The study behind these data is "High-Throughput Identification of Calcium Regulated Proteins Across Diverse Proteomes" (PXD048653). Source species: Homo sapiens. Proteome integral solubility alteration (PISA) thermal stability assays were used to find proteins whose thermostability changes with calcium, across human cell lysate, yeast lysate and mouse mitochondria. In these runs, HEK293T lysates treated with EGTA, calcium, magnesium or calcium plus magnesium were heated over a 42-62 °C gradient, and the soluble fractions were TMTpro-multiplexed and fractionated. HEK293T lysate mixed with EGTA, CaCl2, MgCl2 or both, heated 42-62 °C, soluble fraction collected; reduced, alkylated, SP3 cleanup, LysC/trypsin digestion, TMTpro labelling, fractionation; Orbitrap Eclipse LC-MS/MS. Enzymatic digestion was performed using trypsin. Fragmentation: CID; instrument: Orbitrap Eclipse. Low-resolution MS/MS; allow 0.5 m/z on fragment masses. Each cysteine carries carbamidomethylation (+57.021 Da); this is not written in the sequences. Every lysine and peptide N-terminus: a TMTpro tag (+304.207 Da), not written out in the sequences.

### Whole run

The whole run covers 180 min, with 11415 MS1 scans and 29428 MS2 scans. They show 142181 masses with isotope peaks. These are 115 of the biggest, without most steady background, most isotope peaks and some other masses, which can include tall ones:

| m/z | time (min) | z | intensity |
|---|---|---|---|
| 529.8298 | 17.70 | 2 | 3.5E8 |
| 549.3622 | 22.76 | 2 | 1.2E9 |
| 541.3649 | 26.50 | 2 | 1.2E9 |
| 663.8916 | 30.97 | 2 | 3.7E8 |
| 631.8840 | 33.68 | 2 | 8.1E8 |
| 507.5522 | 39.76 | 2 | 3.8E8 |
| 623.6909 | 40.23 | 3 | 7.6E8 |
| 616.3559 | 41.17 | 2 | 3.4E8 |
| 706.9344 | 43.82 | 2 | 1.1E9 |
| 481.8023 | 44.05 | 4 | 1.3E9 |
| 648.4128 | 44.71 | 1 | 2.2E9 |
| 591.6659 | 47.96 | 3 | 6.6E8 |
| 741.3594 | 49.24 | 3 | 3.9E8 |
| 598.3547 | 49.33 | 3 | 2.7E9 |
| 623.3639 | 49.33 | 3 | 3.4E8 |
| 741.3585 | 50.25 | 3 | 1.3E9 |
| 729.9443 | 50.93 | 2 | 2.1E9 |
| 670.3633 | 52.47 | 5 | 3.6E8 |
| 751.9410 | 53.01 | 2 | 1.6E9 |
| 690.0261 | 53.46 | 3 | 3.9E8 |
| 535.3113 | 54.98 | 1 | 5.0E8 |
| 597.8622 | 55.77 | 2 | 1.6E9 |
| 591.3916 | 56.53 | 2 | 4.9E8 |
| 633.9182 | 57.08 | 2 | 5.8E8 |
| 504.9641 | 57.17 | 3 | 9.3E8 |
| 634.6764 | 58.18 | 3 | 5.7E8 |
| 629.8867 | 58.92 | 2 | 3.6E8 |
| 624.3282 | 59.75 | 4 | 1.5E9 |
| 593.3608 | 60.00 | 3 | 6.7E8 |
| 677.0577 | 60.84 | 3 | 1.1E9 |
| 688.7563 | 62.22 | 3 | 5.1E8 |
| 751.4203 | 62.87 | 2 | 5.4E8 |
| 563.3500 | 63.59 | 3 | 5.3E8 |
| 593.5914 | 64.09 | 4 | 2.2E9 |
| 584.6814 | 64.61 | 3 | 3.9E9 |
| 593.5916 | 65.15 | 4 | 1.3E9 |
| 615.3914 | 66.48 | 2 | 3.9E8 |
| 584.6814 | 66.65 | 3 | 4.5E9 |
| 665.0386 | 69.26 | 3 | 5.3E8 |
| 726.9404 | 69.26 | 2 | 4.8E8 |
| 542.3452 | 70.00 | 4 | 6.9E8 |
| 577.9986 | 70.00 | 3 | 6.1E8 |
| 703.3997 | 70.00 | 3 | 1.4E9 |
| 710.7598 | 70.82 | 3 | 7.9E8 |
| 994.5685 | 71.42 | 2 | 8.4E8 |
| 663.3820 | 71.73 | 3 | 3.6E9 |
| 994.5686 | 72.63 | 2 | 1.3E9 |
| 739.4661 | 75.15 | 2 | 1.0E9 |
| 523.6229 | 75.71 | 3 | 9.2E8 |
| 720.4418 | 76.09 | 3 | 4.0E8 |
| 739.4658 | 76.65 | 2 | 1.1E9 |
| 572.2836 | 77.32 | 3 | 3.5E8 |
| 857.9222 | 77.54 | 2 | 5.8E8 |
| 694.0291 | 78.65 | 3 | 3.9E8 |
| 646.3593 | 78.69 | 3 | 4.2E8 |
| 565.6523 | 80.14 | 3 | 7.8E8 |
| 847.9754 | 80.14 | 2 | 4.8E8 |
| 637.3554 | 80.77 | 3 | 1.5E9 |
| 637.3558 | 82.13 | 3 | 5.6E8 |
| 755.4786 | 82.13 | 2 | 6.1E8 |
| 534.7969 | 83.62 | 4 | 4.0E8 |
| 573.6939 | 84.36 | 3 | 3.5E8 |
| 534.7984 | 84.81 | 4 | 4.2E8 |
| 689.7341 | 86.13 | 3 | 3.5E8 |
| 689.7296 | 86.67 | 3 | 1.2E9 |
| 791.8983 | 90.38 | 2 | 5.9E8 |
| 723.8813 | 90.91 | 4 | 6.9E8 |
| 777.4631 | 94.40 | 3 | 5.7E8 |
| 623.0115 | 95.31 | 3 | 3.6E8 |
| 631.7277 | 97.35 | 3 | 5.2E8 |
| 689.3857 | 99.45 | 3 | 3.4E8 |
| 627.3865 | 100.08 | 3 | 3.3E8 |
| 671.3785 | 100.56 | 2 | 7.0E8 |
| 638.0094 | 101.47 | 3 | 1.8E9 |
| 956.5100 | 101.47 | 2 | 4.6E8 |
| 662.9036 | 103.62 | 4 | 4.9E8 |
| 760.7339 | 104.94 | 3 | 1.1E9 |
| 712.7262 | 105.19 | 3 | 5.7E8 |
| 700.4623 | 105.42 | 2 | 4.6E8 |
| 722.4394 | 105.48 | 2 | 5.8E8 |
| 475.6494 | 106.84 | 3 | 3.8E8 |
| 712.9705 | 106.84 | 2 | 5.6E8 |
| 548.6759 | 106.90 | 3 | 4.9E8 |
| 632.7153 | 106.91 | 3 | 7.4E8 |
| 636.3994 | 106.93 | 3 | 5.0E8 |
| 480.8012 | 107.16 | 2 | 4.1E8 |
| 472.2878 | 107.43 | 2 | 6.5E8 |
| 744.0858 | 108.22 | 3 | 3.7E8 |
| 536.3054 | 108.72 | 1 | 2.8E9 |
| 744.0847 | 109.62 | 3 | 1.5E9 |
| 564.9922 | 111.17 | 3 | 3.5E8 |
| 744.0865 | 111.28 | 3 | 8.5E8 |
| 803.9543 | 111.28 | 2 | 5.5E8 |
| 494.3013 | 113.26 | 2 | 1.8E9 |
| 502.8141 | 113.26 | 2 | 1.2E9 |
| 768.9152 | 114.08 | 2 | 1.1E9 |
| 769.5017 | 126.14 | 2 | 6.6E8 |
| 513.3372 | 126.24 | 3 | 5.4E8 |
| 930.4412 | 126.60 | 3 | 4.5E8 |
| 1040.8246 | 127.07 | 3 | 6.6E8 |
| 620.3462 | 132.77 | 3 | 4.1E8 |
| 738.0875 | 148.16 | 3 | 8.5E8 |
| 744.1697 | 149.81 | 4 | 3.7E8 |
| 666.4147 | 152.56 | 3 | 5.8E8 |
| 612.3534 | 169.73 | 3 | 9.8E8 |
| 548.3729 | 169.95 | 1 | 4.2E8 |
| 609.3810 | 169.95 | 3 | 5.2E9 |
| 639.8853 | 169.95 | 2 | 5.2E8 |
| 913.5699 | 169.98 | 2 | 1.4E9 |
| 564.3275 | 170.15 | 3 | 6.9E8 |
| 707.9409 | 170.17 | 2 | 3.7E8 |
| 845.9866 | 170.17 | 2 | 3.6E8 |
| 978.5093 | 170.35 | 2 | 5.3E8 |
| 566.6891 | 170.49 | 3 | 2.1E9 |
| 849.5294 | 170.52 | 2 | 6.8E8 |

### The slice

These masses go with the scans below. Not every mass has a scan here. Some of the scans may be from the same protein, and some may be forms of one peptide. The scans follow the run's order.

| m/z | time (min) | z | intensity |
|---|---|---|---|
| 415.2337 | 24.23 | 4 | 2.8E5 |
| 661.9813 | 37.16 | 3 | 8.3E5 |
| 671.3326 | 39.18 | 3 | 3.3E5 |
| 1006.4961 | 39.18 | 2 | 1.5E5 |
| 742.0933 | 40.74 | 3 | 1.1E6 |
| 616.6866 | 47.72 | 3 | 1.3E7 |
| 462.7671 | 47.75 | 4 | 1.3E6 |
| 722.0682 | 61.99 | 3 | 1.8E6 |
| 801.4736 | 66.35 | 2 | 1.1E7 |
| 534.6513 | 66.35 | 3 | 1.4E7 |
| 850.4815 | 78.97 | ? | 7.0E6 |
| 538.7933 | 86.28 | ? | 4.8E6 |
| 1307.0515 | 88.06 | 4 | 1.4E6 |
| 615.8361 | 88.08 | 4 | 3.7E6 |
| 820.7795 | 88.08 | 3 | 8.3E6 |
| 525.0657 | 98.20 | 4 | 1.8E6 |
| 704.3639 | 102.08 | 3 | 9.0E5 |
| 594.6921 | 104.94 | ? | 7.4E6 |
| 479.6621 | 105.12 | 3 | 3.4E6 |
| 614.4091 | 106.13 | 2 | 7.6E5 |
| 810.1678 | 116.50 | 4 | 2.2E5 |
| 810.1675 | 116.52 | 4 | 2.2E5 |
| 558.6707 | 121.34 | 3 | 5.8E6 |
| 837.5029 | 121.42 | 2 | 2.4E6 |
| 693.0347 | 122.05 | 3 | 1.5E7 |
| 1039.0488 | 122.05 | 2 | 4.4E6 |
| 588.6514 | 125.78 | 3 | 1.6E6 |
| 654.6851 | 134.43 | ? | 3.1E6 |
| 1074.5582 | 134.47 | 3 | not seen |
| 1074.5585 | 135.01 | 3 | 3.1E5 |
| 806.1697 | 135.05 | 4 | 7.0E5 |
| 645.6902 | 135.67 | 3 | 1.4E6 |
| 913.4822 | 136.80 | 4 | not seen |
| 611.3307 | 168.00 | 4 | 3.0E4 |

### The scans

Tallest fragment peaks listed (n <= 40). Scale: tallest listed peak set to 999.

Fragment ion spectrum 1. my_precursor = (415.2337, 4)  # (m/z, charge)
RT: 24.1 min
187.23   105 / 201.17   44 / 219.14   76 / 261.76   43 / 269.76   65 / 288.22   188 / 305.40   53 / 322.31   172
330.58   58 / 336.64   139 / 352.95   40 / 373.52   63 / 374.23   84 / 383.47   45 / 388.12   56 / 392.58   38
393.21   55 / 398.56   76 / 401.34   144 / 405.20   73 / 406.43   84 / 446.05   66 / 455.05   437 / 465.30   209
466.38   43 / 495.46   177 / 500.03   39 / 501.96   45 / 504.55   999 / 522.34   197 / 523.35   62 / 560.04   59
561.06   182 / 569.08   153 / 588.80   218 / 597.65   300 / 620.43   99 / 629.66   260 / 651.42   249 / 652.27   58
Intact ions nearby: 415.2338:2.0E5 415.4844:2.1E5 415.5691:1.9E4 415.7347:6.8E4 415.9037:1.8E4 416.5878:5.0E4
Likeliest peptide: CGEVVRDHIIR
Estimated probability: 99%
Protein: Filamin-binding LIM protein 1 (FBLIM1, Q8WUP2)
Peaks accounted for: [(201.17, "y(3)++"), (269.76, "y(4)++"), (288.22, "y(2)"), (336.64, "y(8)+++"), (401.34, "y(3)"), (405.20, "y(6)++"), (455.05, "y(7)++"), (465.30, "b(1)"), (466.38, "b(1) M+1"), (495.46, "y(8)-H2O++ or b(10)+++"), (504.55, "y(8)++"), (522.34, "b(2)"), (523.35, "b(2) M+1"), (561.06, "b(7)++"), (569.08, "y(9)++"), (597.65, "y(10)++"), (620.43, "b(8)-H2O++"), (629.66, "b(8)++"), (651.42, "b(3)"), (652.27, "b(3) M+1")]

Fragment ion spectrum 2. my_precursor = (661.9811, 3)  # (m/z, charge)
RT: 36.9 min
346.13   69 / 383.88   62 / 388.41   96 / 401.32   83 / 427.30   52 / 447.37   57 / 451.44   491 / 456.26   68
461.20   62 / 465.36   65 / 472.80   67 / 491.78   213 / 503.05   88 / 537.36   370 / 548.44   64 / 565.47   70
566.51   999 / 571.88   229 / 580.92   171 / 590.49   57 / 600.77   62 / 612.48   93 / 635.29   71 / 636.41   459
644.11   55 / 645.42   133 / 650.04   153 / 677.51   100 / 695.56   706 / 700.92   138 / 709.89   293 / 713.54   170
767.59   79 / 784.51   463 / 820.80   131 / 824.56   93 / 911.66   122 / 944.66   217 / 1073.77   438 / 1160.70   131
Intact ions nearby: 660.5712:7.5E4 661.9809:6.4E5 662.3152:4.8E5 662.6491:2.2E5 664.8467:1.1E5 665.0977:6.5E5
Likeliest peptide: CFTACESEEDK
Estimated probability: 99%
Protein: Leukocyte receptor cluster member 8 (LENG8, Q96PV6)
Peaks accounted for: [(447.37, "y(5)-H2O++"), (451.44, "y(1)"), (456.26, "y(5)++"), (465.36, "b(1)"), (472.80, "b(5)++"), (537.36, "b(6)++"), (548.44, "y(2)-H2O"), (566.51, "y(2)"), (571.88, "b(7)-H2O++"), (580.92, "b(7)++"), (612.48, "b(2)"), (636.41, "y(8)++"), (645.42, "b(8)++"), (677.51, "y(3)-H2O"), (695.56, "y(3)"), (700.92, "b(9)-H2O++"), (709.89, "b(9)++"), (713.54, "b(3)"), (784.51, "b(4)"), (824.56, "y(4)"), (911.66, "y(5)"), (944.66, "b(5)"), (1073.77, "b(6)"), (1160.70, "b(7)")]

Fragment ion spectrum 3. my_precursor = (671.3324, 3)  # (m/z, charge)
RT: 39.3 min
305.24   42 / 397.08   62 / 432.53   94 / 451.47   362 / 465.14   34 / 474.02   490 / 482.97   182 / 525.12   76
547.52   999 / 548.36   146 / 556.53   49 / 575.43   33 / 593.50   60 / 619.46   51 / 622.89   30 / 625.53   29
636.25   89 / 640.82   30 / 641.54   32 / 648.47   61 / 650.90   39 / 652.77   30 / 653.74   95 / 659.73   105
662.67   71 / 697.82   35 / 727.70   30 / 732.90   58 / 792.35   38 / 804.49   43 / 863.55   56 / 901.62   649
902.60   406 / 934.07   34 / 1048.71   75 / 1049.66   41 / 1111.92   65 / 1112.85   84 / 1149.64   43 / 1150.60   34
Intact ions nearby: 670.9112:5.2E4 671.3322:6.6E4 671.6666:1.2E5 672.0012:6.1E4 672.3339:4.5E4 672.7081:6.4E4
Likeliest peptide: GSSGAQATFPQGPSMER
Estimated probability: 90%
Protein: Kunitz-type protease inhibitor 1 (SPINT1, O43278)
Peaks accounted for: [(432.53, "b(7)++"), (451.47, "y(8)++"), (474.02, "b(8)-H2O++"), (482.97, "b(8)++"), (525.12, "y(9)++"), (547.52, "b(9)-H2O++"), (556.53, "b(9)++"), (593.50, "b(4)"), (619.46, "y(5)"), (804.49, "y(7)"), (863.55, "b(7)"), (901.62, "y(8)"), (902.60, "y(8) M+1"), (1048.71, "y(9)"), (1049.66, "y(9) M+1"), (1149.64, "y(10)"), (1150.60, "y(10) M+1")]

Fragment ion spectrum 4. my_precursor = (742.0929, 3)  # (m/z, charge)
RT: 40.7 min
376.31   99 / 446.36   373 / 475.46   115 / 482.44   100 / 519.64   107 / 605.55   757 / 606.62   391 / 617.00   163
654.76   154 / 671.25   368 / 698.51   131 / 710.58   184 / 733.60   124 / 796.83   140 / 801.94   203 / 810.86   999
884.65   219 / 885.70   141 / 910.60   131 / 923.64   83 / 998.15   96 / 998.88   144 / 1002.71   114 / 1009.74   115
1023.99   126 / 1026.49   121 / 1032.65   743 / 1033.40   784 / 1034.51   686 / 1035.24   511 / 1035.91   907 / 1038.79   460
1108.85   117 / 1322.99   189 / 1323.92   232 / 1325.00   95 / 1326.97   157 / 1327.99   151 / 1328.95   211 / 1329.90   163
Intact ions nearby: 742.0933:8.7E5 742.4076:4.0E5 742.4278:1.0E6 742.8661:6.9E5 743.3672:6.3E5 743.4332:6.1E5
Likeliest peptide: SLYTDESSKPGK
Estimated probability: 90%
Protein: Nucleolar and spindle-associated protein 1 (NUSAP1, Q9BXS6)
Peaks accounted for: [(519.64, "y(4)++ or y(9)+++"), (605.55, "y(3)"), (671.25, "y(7)++"), (810.86, "b(9)++"), (884.65, "b(5)"), (885.70, "b(5) M+1")]

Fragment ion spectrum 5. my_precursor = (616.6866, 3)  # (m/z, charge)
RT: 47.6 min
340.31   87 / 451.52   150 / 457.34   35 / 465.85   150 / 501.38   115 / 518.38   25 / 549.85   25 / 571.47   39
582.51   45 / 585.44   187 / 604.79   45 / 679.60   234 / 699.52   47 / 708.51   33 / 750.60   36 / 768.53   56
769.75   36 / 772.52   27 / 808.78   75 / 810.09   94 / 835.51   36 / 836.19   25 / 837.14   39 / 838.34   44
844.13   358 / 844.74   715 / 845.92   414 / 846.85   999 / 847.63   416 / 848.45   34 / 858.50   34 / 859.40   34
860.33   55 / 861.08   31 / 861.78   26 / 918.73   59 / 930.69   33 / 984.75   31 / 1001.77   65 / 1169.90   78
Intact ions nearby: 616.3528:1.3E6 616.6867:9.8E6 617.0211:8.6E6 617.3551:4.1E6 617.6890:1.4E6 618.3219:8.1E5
Likeliest peptide: GRPWEAPAPMK
Estimated probability: 99%
Protein: Filamin-binding LIM protein 1 (FBLIM1, Q8WUP2)
Peaks accounted for: [(340.31, "y(3)++"), (451.52, "y(1)"), (465.85, "b(5)++"), (501.38, "b(6)++ or b(2)-NH3"), (518.38, "b(2)"), (582.51, "y(2)"), (585.44, "b(8)++"), (679.60, "y(3)"), (699.52, "b(10)++"), (750.60, "y(4)"), (918.73, "y(6)"), (930.69, "b(5)"), (1001.77, "b(6)"), (1169.90, "b(8)")]

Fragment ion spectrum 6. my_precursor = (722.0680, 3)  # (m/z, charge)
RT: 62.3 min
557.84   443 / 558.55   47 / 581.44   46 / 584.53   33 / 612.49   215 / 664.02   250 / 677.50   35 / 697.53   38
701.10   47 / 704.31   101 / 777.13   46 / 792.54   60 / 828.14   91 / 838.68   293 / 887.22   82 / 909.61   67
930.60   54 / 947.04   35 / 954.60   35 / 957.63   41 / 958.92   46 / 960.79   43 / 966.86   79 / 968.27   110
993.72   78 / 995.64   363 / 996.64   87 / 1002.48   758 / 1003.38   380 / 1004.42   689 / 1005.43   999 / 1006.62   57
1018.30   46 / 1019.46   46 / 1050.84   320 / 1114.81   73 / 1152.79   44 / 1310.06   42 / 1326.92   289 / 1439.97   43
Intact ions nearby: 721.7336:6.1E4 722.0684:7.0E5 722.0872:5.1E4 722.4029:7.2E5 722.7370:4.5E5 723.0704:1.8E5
Likeliest peptide: SGYLLPDTKAYGDR
Estimated probability: 99%
Protein: Endoplasmin (HSP90B1, P14625)
Peaks accounted for: [(557.84, "y(7)++"), (581.44, "y(5)"), (584.53, "a(3)"), (612.49, "b(3)"), (664.02, "y(9)++"), (697.53, "a(4)"), (777.13, "y(11)++"), (792.54, "b(9)++"), (828.14, "b(10)++"), (838.68, "b(5)"), (887.22, "y(13)++"), (909.61, "b(11)++"), (995.64, "b(13)++"), (1050.84, "b(7)"), (1114.81, "y(7)"), (1326.92, "y(9)"), (1439.97, "y(10)")]

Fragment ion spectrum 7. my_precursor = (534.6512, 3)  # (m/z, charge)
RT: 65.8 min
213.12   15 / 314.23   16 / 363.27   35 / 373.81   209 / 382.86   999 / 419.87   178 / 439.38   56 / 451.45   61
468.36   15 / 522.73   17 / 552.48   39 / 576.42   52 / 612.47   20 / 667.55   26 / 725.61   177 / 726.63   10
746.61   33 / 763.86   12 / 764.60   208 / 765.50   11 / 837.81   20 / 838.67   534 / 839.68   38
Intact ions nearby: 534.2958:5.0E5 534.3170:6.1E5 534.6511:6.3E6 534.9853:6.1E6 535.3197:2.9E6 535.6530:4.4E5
Compared with scan 6, this peptide measures about 562.25 Da lighter. Recurring here: that scan's b(3) and b(5). Moved by the same mass, divided by the ion's charge: that scan's y(7) to 552.48 (y(2) here), y(9) to 764.60 (y(4) here), y(9)++ to 382.86 (y(4)++ here).
Likeliest peptide: SGYLLPDTK
Estimated probability: 99%
Protein: Endoplasmin (HSP90B1, P14625)
Peaks accounted for: [(363.27, "b(4)++"), (373.81, "y(4)-H2O++"), (382.86, "y(4)++"), (419.87, "b(5)++"), (439.38, "y(5)++"), (451.45, "y(1)"), (552.48, "y(2)"), (576.42, "b(8)++"), (612.47, "b(3)"), (667.55, "y(3)"), (725.61, "b(4)"), (726.63, "b(4) M+1"), (746.61, "y(4)-H2O"), (764.60, "y(4)"), (765.50, "y(4) M+1"), (838.67, "b(5)"), (839.68, "b(5) M+1")]

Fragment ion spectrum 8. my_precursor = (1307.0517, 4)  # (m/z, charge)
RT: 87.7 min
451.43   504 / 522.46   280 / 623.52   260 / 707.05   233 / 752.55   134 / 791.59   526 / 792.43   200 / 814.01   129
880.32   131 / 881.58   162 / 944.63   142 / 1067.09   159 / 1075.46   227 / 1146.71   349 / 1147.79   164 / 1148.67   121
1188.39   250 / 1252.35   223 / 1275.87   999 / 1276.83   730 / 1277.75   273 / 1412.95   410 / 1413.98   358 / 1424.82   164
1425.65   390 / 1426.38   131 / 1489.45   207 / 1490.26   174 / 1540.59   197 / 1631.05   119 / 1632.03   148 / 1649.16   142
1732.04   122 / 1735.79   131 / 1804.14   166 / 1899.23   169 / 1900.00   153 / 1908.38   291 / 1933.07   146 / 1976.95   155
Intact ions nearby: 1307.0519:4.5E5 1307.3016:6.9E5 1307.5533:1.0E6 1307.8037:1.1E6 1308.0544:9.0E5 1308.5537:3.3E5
Likeliest peptide: VEEEPEEEPEETAEDTTEDTEQDEDEEMDVGTDEEEETAK
Estimated probability: 90%
Protein: Endoplasmin (HSP90B1, P14625)
Peaks accounted for: [(451.43, "y(1)"), (522.46, "y(2)"), (623.52, "y(3)"), (707.05, "y(10)++"), (752.55, "y(4)"), (791.59, "b(4)"), (792.43, "b(4) M+1"), (814.01, "y(12)++"), (881.58, "y(5)"), (1146.71, "b(7)"), (1147.79, "b(7) M+1"), (1188.39, "y(18)++"), (1252.35, "y(19)++"), (1275.87, "b(8)"), (1276.83, "b(8) M+1"), (1412.95, "y(10)"), (1413.98, "y(10) M+1"), (1424.82, "y(22)++"), (1425.65, "b(22)++"), (1489.45, "y(23)++"), (1732.04, "b(12)")]

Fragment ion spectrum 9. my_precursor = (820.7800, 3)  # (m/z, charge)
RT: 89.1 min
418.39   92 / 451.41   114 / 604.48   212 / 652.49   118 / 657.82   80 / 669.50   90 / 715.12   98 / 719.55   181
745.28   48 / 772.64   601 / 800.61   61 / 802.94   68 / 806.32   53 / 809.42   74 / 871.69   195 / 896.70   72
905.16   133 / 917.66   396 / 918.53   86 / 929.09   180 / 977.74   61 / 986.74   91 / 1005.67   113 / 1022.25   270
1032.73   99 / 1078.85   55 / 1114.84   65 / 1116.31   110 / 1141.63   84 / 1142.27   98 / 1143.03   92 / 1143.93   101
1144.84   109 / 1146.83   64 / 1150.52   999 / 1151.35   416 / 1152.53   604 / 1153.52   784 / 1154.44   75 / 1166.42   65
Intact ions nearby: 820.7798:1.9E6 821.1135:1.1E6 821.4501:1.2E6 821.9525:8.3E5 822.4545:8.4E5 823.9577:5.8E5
Likeliest peptide: IADDKYNDTFW[Dioxidation]K
Estimated probability: 90%
Protein: Endoplasmin (HSP90B1, P14625)
Peaks accounted for: [(418.39, "b(1)"), (451.41, "y(1)"), (604.48, "b(3)"), (652.49, "y(2)-NH3"), (669.50, "y(2)"), (715.12, "b(7)++"), (719.55, "b(4)"), (772.64, "b(8)++"), (871.69, "y(8)++"), (896.70, "b(10)++"), (917.66, "y(4)"), (918.53, "y(4) M+1"), (929.09, "y(9)++"), (977.74, "y(10)-H2O++"), (986.74, "y(10)++"), (1005.67, "b(11)++"), (1022.25, "y(11)++"), (1032.73, "y(5)"), (1146.83, "y(6)")]

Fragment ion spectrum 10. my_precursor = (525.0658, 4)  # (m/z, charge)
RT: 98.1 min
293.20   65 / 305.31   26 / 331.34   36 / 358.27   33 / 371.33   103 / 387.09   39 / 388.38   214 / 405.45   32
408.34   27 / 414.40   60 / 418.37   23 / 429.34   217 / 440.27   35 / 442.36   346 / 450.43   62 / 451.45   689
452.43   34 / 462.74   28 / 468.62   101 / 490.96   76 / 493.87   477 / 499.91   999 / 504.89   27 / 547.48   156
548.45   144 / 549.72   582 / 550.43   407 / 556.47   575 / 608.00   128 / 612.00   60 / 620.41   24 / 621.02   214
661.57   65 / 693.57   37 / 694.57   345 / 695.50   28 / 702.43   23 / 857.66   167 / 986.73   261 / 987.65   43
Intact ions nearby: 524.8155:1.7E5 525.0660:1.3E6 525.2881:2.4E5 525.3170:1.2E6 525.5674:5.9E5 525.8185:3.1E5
Likeliest peptide: IEFYELDKK
Estimated probability: 99%
Protein: Phosphomannomutase 2 (PMM2, O15305)
Peaks accounted for: [(371.33, "y(4)+++"), (418.37, "b(1)"), (429.34, "b(4)++"), (442.36, "y(2)++"), (451.45, "y(1)"), (452.43, "y(1) M+1"), (493.87, "b(5)++"), (499.91, "y(3)++"), (547.48, "b(2)"), (550.43, "b(6)++"), (556.47, "y(4)++"), (608.00, "b(7)++"), (612.00, "y(5)-H2O++"), (621.02, "y(5)++"), (693.57, "y(6)-H2O++"), (694.57, "b(3)"), (695.50, "b(3) M+1"), (857.66, "b(4)"), (986.73, "b(5)"), (987.65, "b(5) M+1")]

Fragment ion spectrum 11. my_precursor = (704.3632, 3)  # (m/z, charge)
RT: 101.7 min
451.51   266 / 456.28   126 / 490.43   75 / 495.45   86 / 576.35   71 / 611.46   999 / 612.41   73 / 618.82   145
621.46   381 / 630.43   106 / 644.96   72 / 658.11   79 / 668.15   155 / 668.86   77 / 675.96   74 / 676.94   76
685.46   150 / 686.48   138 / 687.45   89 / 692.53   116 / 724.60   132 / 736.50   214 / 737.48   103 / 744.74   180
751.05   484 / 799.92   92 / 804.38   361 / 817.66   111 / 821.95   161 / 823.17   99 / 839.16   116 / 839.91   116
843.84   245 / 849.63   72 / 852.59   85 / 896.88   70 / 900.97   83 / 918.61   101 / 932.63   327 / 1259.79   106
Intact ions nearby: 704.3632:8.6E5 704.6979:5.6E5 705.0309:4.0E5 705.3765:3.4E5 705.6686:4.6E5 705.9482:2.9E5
Likeliest peptide: WYYDPTEQICK
Estimated probability: 99%
Protein: Kunitz-type protease inhibitor 1 (SPINT1, O43278)
Peaks accounted for: [(451.51, "y(1)"), (611.46, "y(2)"), (612.41, "y(2) M+1"), (621.46, "b(7)-H2O++"), (630.43, "b(7)++"), (685.46, "b(8)-H2O++"), (724.60, "y(3)"), (751.05, "b(9)++"), (817.66, "b(3)"), (821.95, "b(10)-H2O++"), (852.59, "y(4)"), (932.63, "b(4)"), (1259.79, "b(7)")]

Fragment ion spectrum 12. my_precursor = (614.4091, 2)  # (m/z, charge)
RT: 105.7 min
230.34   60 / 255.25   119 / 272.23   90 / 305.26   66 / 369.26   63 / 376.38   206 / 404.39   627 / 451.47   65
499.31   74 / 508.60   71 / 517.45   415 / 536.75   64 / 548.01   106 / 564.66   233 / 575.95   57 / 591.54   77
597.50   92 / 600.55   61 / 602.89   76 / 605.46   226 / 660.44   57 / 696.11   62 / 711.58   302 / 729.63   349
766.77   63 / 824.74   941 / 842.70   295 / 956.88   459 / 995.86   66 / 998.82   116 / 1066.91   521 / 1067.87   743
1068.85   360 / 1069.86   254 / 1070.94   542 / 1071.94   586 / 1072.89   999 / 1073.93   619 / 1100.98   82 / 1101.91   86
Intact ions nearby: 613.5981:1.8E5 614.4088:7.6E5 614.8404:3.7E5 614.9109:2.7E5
Likeliest peptide: VLVLLNPR
Estimated probability: 98%
Protein: Sphingosine kinase 1 (SPHK1, Q9NYA1)
Peaks accounted for: [(255.25, "y(2)-NH3"), (272.23, "y(2)"), (369.26, "y(3)-NH3"), (376.38, "a(1)"), (404.39, "b(1)"), (517.45, "b(2)"), (605.46, "prec-H2O++"), (711.58, "y(6)"), (729.63, "b(4)"), (824.74, "y(7) or b(5)-H2O"), (842.70, "b(5)"), (956.88, "b(6)")]

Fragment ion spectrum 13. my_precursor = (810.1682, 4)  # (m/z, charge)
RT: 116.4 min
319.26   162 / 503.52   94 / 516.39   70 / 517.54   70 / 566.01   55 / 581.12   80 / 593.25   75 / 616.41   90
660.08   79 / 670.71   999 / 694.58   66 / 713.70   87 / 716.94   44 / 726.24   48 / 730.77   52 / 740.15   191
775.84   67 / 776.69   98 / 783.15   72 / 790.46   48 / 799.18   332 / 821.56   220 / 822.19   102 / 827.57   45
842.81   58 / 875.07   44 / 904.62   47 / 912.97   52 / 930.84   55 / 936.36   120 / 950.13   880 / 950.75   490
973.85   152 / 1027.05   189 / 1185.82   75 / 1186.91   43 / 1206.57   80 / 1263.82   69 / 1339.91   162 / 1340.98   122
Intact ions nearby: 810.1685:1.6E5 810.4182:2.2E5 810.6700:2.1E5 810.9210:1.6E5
Likeliest peptide: KFFVTSCYPCPGPNM[Oxidation]NPIALGSR
Estimated probability: 99%
Protein: BCAS3 microtubule associated cell migration factor (BCAS3, Q9H6U6)
Peaks accounted for: [(319.26, "y(3)"), (503.52, "y(5)"), (566.01, "b(4)++"), (616.41, "y(6) or b(5)++"), (660.08, "b(6)++"), (670.71, "y(13)++"), (713.70, "y(7)"), (740.15, "b(7)++"), (799.18, "y(15)++"), (821.56, "b(8)++"), (827.57, "y(8)"), (950.13, "b(10)++"), (1027.05, "b(12)++"), (1185.82, "y(11)"), (1186.91, "y(11) M+1"), (1206.57, "b(15)++"), (1339.91, "y(13)"), (1340.98, "y(13) M+1")]

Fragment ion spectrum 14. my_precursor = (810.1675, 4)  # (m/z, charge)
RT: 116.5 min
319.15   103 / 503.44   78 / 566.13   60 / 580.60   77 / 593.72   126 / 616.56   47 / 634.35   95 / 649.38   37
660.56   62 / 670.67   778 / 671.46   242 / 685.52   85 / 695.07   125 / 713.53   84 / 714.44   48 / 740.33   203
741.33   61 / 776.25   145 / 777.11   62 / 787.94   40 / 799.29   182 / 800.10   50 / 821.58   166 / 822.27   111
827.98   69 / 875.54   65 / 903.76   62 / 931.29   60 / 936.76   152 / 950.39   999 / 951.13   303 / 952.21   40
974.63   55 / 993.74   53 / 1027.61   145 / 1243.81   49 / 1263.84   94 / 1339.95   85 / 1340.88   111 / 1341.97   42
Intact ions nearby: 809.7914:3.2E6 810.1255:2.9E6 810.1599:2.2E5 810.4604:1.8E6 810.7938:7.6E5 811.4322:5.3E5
Same precursor as scan 13 and at about the same time. Shared peaks include scan 13's b(8)++, b(10)++, y(3), y(5), y(7), y(13), y(13)++ and y(15)++.
Likeliest peptide: KFFVTSCYPCPGPNM[Oxidation]NPIALGSR
Estimated probability: 90%
Protein: BCAS3 microtubule associated cell migration factor (BCAS3, Q9H6U6)
Peaks accounted for: [(319.15, "y(3)"), (503.44, "y(5)"), (566.13, "b(4)++"), (593.72, "y(11)++"), (670.67, "y(13)++"), (713.53, "y(7)"), (714.44, "y(7) M+1"), (740.33, "b(7)++"), (799.29, "y(15)++"), (821.58, "b(8)++"), (950.39, "b(10)++"), (974.63, "y(9)"), (1339.95, "y(13)")]

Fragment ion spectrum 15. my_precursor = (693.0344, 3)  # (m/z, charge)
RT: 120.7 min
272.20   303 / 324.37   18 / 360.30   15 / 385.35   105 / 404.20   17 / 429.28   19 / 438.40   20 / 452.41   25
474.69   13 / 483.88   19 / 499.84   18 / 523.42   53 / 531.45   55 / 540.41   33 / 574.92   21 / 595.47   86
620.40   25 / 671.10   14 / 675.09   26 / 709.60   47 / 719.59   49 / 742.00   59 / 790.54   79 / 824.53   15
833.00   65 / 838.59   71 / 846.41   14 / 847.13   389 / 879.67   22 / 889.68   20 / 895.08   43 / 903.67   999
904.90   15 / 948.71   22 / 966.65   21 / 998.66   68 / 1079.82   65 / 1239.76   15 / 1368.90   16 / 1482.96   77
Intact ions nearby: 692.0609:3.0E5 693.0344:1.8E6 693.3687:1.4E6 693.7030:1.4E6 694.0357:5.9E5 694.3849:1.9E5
Likeliest peptide: FAPVCSICENPIIPR
Estimated probability: 99%
Protein: Filamin-binding LIM protein 1 (FBLIM1, Q8WUP2)
Peaks accounted for: [(272.20, "y(2)"), (385.35, "y(3)"), (452.41, "b(1)"), (523.42, "b(2)"), (531.45, "b(7)-H2O++"), (540.41, "b(7)++"), (595.47, "y(5)"), (709.60, "y(6)"), (719.59, "b(4)"), (742.00, "b(10)++"), (790.54, "b(11)++"), (838.59, "y(7)"), (847.13, "b(12)++"), (879.67, "b(5)"), (903.67, "b(13)++"), (948.71, "b(6)-H2O"), (966.65, "b(6)"), (998.66, "y(8)"), (1079.82, "b(7)"), (1239.76, "b(8)"), (1482.96, "b(10)")]

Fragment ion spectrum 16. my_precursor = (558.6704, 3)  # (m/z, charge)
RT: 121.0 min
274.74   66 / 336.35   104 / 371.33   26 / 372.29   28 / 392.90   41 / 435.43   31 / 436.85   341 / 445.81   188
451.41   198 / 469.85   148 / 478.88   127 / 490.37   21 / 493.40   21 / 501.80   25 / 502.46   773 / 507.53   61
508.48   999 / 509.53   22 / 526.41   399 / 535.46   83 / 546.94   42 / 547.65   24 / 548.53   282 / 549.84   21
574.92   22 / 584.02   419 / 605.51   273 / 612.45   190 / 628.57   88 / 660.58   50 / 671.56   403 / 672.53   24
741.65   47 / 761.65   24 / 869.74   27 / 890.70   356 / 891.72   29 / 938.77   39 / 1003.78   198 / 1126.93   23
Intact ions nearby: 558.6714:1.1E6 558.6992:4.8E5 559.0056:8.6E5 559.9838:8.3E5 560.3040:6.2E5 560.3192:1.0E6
Likeliest peptide: ELLTELYGK
Estimated probability: 99%
Protein: Phosphorylase b kinase regulatory subunit alpha, skeletal muscle isoform (PHKA1, P46020)
Peaks accounted for: [(336.35, "y(3)++"), (372.29, "b(4)-H2O++"), (392.90, "y(4)++"), (436.85, "b(5)-H2O++"), (445.81, "b(5)++"), (451.41, "y(1)"), (493.40, "b(6)-H2O++"), (502.46, "b(6)++"), (508.48, "y(2)"), (509.53, "y(2) M+1"), (574.92, "b(7)-H2O++"), (584.02, "b(7)++"), (612.45, "b(8)++"), (660.58, "b(3)"), (671.56, "y(3)"), (672.53, "y(3) M+1"), (761.65, "b(4)"), (890.70, "b(5)"), (891.72, "b(5) M+1"), (1003.78, "b(6)")]

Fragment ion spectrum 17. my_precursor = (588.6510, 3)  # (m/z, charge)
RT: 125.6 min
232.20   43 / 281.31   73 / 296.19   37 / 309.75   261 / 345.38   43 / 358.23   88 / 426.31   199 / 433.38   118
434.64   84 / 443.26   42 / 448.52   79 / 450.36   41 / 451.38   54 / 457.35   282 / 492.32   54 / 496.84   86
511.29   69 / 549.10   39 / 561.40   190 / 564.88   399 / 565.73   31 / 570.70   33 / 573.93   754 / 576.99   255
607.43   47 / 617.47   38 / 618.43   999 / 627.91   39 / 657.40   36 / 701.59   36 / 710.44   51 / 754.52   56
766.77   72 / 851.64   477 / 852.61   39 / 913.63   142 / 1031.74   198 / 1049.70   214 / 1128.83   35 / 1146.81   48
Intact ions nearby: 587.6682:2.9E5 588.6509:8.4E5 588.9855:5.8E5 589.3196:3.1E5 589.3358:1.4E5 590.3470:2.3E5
Likeliest peptide: QQGPPTPFDFLGR
Estimated probability: 99%
Protein: RelA-associated inhibitor (PPP1R13L, Q8WUF5)
Peaks accounted for: [(232.20, "y(2)"), (309.75, "b(3)++"), (345.38, "y(3)"), (358.23, "b(4)++"), (426.31, "y(7)++"), (433.38, "b(1)"), (448.52, "b(6)-H2O++"), (457.35, "b(6)++"), (492.32, "y(4)"), (496.84, "b(7)-H2O++"), (561.40, "b(2)"), (564.88, "y(10)-H2O++"), (573.93, "y(10)++"), (607.43, "y(5)"), (618.43, "b(3)"), (627.91, "b(9)-H2O++"), (657.40, "y(12)-H2O++"), (701.59, "b(10)-H2O++"), (710.44, "b(10)++"), (754.52, "y(6)"), (851.64, "y(7)"), (852.61, "y(7) M+1"), (913.63, "b(6)"), (1031.74, "y(9)-H2O"), (1049.70, "y(9)"), (1146.81, "y(10)")]

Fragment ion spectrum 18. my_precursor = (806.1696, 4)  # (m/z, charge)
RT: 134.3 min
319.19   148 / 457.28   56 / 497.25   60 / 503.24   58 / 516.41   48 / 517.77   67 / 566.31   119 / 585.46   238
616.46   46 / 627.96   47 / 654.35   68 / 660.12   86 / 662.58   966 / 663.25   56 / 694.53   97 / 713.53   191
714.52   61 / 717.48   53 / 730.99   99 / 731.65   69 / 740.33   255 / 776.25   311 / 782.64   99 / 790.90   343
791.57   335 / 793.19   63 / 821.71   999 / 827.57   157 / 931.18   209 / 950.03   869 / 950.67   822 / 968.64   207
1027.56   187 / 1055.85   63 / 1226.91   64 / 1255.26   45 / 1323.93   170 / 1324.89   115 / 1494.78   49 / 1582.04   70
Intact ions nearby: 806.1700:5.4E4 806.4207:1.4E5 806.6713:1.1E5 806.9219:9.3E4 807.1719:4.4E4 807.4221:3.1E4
Relative to scan 14, this peptide measures about 15.99 Da lighter. Shared peaks include scan 14's b(4)++, b(7)++, b(8)++, b(10)++, y(3), y(5) and y(7). Shifted by that mass, divided by the ion's charge: that scan's y(11)++ to 585.46, y(13) to 1323.93, y(13)++ to 662.58, y(15)++ to 790.90.
Likeliest peptide: KFFVTSCYPCPGPNMNPIALGSR
Estimated probability: 99%
Protein: BCAS3 microtubule associated cell migration factor (BCAS3, Q9H6U6)
Peaks accounted for: [(319.19, "y(3)"), (503.24, "y(5)"), (516.41, "b(3)++"), (566.31, "b(4)++"), (585.46, "y(11)++"), (616.46, "y(6)"), (660.12, "b(6)++"), (662.58, "y(13)++"), (713.53, "y(7)"), (714.52, "y(7) M+1"), (730.99, "b(7)-H2O++"), (740.33, "b(7)++"), (790.90, "y(15)++"), (821.71, "b(8)++"), (827.57, "y(8)"), (950.03, "b(10)++"), (1226.91, "y(12)"), (1255.26, "b(16)++"), (1323.93, "y(13)"), (1324.89, "y(13) M+1")]

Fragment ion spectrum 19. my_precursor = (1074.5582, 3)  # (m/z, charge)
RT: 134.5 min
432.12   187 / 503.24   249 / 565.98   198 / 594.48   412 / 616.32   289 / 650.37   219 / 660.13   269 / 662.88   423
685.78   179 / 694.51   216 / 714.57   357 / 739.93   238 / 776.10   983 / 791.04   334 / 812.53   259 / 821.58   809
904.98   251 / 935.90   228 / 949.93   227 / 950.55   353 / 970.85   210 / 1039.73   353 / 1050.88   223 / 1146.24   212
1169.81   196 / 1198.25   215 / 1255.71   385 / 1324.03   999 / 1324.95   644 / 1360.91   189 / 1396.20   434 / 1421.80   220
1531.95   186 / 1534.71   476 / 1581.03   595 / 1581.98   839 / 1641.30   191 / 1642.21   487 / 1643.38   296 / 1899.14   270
Same neutral mass as scan 18, in a different charge state and at about the same time. Recurring here: scan 18's b(4)++, b(6)++, b(7)++, b(8)++, y(5), y(13) and y(15)++.
Likeliest peptide: KFFVTSCYPCPGPNMNPIALGSR
Estimated probability: 90%
Protein: BCAS3 microtubule associated cell migration factor (BCAS3, Q9H6U6)
Peaks accounted for: [(503.24, "y(5)"), (565.98, "b(4)++"), (616.32, "y(6) or b(5)++"), (660.13, "b(6)++"), (739.93, "b(7)++"), (791.04, "y(15)++"), (821.58, "b(8)++"), (1169.81, "y(11) or y(21)++"), (1198.25, "b(15)++"), (1324.03, "y(13)"), (1324.95, "y(13) M+1"), (1396.20, "b(19)++"), (1581.03, "y(15)"), (1642.21, "b(8)"), (1643.38, "b(8) M+1"), (1899.14, "b(10)")]

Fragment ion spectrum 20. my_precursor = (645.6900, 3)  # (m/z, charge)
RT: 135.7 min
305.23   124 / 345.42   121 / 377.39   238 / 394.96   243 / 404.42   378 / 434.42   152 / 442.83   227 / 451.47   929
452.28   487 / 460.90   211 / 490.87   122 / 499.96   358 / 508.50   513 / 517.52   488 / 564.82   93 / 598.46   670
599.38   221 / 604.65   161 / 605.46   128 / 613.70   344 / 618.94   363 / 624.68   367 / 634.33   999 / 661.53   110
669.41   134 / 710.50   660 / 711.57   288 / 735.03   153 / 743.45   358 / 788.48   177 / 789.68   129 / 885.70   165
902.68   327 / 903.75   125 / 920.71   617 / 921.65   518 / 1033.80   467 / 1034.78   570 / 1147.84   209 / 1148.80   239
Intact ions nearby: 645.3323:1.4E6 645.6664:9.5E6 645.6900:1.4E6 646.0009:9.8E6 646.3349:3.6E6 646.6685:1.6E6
Likeliest peptide: EFEPLLNW[Trp->Kynurenin]M[Oxidation]K
Estimated probability: 90%
Protein: Endoplasmin (HSP90B1, P14625)
Peaks accounted for: [(394.96, "y(3)++"), (434.42, "b(1)"), (451.47, "y(1)"), (460.90, "b(5)++"), (508.50, "y(5)++"), (517.52, "b(6)++"), (564.82, "y(6)++"), (598.46, "y(2)"), (599.38, "y(2) M+1"), (613.70, "y(7)++"), (710.50, "b(3)"), (711.57, "b(3) M+1"), (788.48, "y(3)"), (885.70, "y(4)-NH3"), (902.68, "y(4)"), (903.75, "y(4) M+1"), (920.71, "b(5)"), (1033.80, "b(6)"), (1147.84, "b(7)")]

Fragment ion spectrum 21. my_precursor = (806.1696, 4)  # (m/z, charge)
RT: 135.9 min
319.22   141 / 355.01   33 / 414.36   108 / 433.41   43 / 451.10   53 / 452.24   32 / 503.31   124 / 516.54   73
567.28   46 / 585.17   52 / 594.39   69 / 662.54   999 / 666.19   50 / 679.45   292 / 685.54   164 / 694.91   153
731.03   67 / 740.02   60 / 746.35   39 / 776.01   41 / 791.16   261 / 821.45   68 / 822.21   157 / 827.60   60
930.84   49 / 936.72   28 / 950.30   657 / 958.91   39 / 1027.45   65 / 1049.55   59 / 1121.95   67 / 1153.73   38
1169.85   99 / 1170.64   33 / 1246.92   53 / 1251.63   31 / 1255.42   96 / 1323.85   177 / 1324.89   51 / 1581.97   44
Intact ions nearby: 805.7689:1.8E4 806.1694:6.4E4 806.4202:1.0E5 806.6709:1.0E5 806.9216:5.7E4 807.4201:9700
Same precursor as scan 18, but 2 min later. The peaks in common include that scan's b(10)++, b(16)++, y(3), y(5), y(8), y(13), y(13)++ and y(15)++.
Likeliest peptide: KFFVTSCYPCPGPNMNPIALGSR
Estimated probability: 90%
Protein: BCAS3 microtubule associated cell migration factor (BCAS3, Q9H6U6)
Peaks accounted for: [(319.22, "y(3)"), (414.36, "y(4)-H2O or y(8)++"), (503.31, "y(5)"), (516.54, "b(3)++"), (662.54, "y(13)++"), (740.02, "b(7)++"), (791.16, "y(15)++"), (827.60, "y(8)"), (950.30, "b(10)++"), (1027.45, "b(12)++"), (1169.85, "y(21)++ or y(11)"), (1255.42, "b(16)++"), (1323.85, "y(13)"), (1324.89, "y(13) M+1")]

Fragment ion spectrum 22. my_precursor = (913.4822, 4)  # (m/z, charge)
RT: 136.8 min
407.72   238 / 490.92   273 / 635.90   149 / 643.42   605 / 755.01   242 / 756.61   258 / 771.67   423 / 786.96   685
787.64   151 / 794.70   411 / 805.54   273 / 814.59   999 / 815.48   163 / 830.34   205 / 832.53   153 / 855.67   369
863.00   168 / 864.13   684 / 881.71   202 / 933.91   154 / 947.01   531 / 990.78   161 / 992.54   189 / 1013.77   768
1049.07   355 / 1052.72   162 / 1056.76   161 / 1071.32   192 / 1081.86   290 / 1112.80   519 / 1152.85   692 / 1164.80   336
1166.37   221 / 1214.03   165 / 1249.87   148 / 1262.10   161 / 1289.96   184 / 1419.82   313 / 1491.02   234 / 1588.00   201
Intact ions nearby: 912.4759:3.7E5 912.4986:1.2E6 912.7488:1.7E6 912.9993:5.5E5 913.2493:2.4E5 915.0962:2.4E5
Likeliest peptide: HAVSDPSILDSLDLNEDEREVLINNINRR
Estimated probability: 60%
Protein: Eukaryotic translation initiation factor 2 subunit 1 (EIF2S1, P05198), if the peptide is right
Peaks accounted for: [(407.72, "b(5)++"), (771.67, "y(19)+++"), (814.59, "b(5)"), (815.48, "b(5) M+1"), (1056.76, "y(17)++"), (1112.80, "y(18)++"), (1214.03, "y(20)++")]

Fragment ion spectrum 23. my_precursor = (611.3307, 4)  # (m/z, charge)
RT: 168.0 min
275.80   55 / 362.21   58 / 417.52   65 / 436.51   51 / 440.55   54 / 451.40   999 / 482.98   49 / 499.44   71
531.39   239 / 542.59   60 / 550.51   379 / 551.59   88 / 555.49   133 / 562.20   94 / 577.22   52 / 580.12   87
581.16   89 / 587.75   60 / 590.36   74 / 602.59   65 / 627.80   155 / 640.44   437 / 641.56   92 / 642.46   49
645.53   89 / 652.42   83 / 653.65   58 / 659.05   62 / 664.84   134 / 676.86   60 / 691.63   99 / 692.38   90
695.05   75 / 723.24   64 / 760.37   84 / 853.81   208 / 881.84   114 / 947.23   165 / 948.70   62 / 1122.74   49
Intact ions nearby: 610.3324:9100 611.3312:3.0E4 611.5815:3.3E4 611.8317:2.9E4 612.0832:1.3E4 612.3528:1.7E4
Likeliest peptide: MGFPPNIVESAAENMVK
Estimated probability: 99%
Protein: Succinate--CoA ligase [ADP-forming] subunit beta, mitochondrial (SUCLA2, Q9P2R7)
Peaks accounted for: [(275.80, "y(2)++"), (436.51, "b(1)"), (451.40, "y(1)"), (531.39, "b(7)++"), (550.51, "y(2)"), (551.59, "y(2) M+1"), (581.16, "b(8)++"), (640.44, "b(3)"), (641.56, "b(3) M+1"), (645.53, "b(9)++"), (691.63, "y(10)++"), (760.37, "b(12)++"), (853.81, "y(13)++"), (881.84, "b(14)++"), (947.23, "b(15)++"), (948.70, "b(6)")]

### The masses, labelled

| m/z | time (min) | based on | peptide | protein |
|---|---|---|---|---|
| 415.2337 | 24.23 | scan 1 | CGEVVRDHIIR | FBLIM1 |
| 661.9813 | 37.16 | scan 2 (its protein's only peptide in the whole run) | CFTACESEEDK | LENG8 (rests on one peptide) |
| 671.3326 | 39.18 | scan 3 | GSSGAQATFPQGPSMER | SPINT1 |
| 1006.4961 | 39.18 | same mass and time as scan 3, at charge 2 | GSSGAQATFPQGPSMER | SPINT1 |
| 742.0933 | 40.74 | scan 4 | SLYTDESSKPGK | NUSAP1 |
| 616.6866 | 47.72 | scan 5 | GRPWEAPAPMK | FBLIM1 |
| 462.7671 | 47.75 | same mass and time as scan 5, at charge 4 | GRPWEAPAPMK | FBLIM1 |
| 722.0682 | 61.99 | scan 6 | SGYLLPDTKAYGDR | HSP90B1 |
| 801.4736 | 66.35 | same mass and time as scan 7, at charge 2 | SGYLLPDTK | HSP90B1 |
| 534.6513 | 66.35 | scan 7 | SGYLLPDTK | HSP90B1 |
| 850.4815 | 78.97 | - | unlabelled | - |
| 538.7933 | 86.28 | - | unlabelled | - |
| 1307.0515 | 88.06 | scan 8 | VEEEPEEEPEETAEDTTEDTEQDEDEEMDVGTDEEEETAK | HSP90B1 |
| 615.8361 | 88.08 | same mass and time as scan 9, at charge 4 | IADDKYNDTFW[Dioxidation]K | HSP90B1 |
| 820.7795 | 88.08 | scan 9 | IADDKYNDTFW[Dioxidation]K | HSP90B1 |
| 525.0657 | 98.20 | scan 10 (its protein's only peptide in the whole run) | IEFYELDKK | PMM2 (rests on one peptide) |
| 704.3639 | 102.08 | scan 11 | WYYDPTEQICK | SPINT1 |
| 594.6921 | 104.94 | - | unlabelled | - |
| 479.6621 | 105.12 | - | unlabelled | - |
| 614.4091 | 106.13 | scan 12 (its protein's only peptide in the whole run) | VLVLLNPR | SPHK1 (rests on one peptide) |
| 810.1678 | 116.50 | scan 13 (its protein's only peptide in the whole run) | KFFVTSCYPCPGPNM[Oxidation]NPIALGSR | BCAS3 (rests on one peptide) |
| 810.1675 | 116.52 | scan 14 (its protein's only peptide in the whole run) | KFFVTSCYPCPGPNM[Oxidation]NPIALGSR | BCAS3 (rests on one peptide) |
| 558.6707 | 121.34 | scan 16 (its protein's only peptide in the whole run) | ELLTELYGK | PHKA1 (rests on one peptide) |
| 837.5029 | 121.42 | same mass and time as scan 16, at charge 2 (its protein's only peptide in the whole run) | ELLTELYGK | PHKA1 (rests on one peptide) |
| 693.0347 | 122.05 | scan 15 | FAPVCSICENPIIPR | FBLIM1 |
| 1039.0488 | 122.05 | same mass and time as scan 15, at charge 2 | FAPVCSICENPIIPR | FBLIM1 |
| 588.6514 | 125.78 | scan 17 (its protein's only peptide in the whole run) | QQGPPTPFDFLGR | PPP1R13L (rests on one peptide) |
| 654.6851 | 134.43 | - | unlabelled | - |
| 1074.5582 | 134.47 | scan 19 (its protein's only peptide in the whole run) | KFFVTSCYPCPGPNMNPIALGSR | BCAS3 (rests on one peptide) |
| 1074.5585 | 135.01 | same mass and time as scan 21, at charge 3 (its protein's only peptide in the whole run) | KFFVTSCYPCPGPNMNPIALGSR | BCAS3 (rests on one peptide) |
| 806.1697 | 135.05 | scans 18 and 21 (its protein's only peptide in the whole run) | KFFVTSCYPCPGPNMNPIALGSR | BCAS3 (rests on one peptide) |
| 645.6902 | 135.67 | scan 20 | EFEPLLNW[Trp->Kynurenin]M[Oxidation]K | HSP90B1 |
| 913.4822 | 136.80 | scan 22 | HAVSDPSILDSLDLNEDEREVLINNINRR (uncertain) | EIF2S1, if the peptide is right |
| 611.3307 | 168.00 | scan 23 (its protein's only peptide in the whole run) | MGFPPNIVESAAENMVK | SUCLA2 (rests on one peptide) |

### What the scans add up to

- Scans 1, 5 and 15: 3 peptides of Filamin-binding LIM protein 1 (FBLIM1, Q8WUP2). These scans cover residues 40-50, 246-256 and 299-313 of its 373 residues.
- Scans 3 and 11: 2 peptides of Kunitz-type protease inhibitor 1 (SPINT1, O43278). These scans cover residues 266-276 and 310-326 of its 529 residues.
- Scans 6, 7, 8, 9 and 20: 5 peptides of Endoplasmin (HSP90B1, P14625). These scans cover residues 475-486, 614-623, 725-738 and 755-794 of its 803 residues.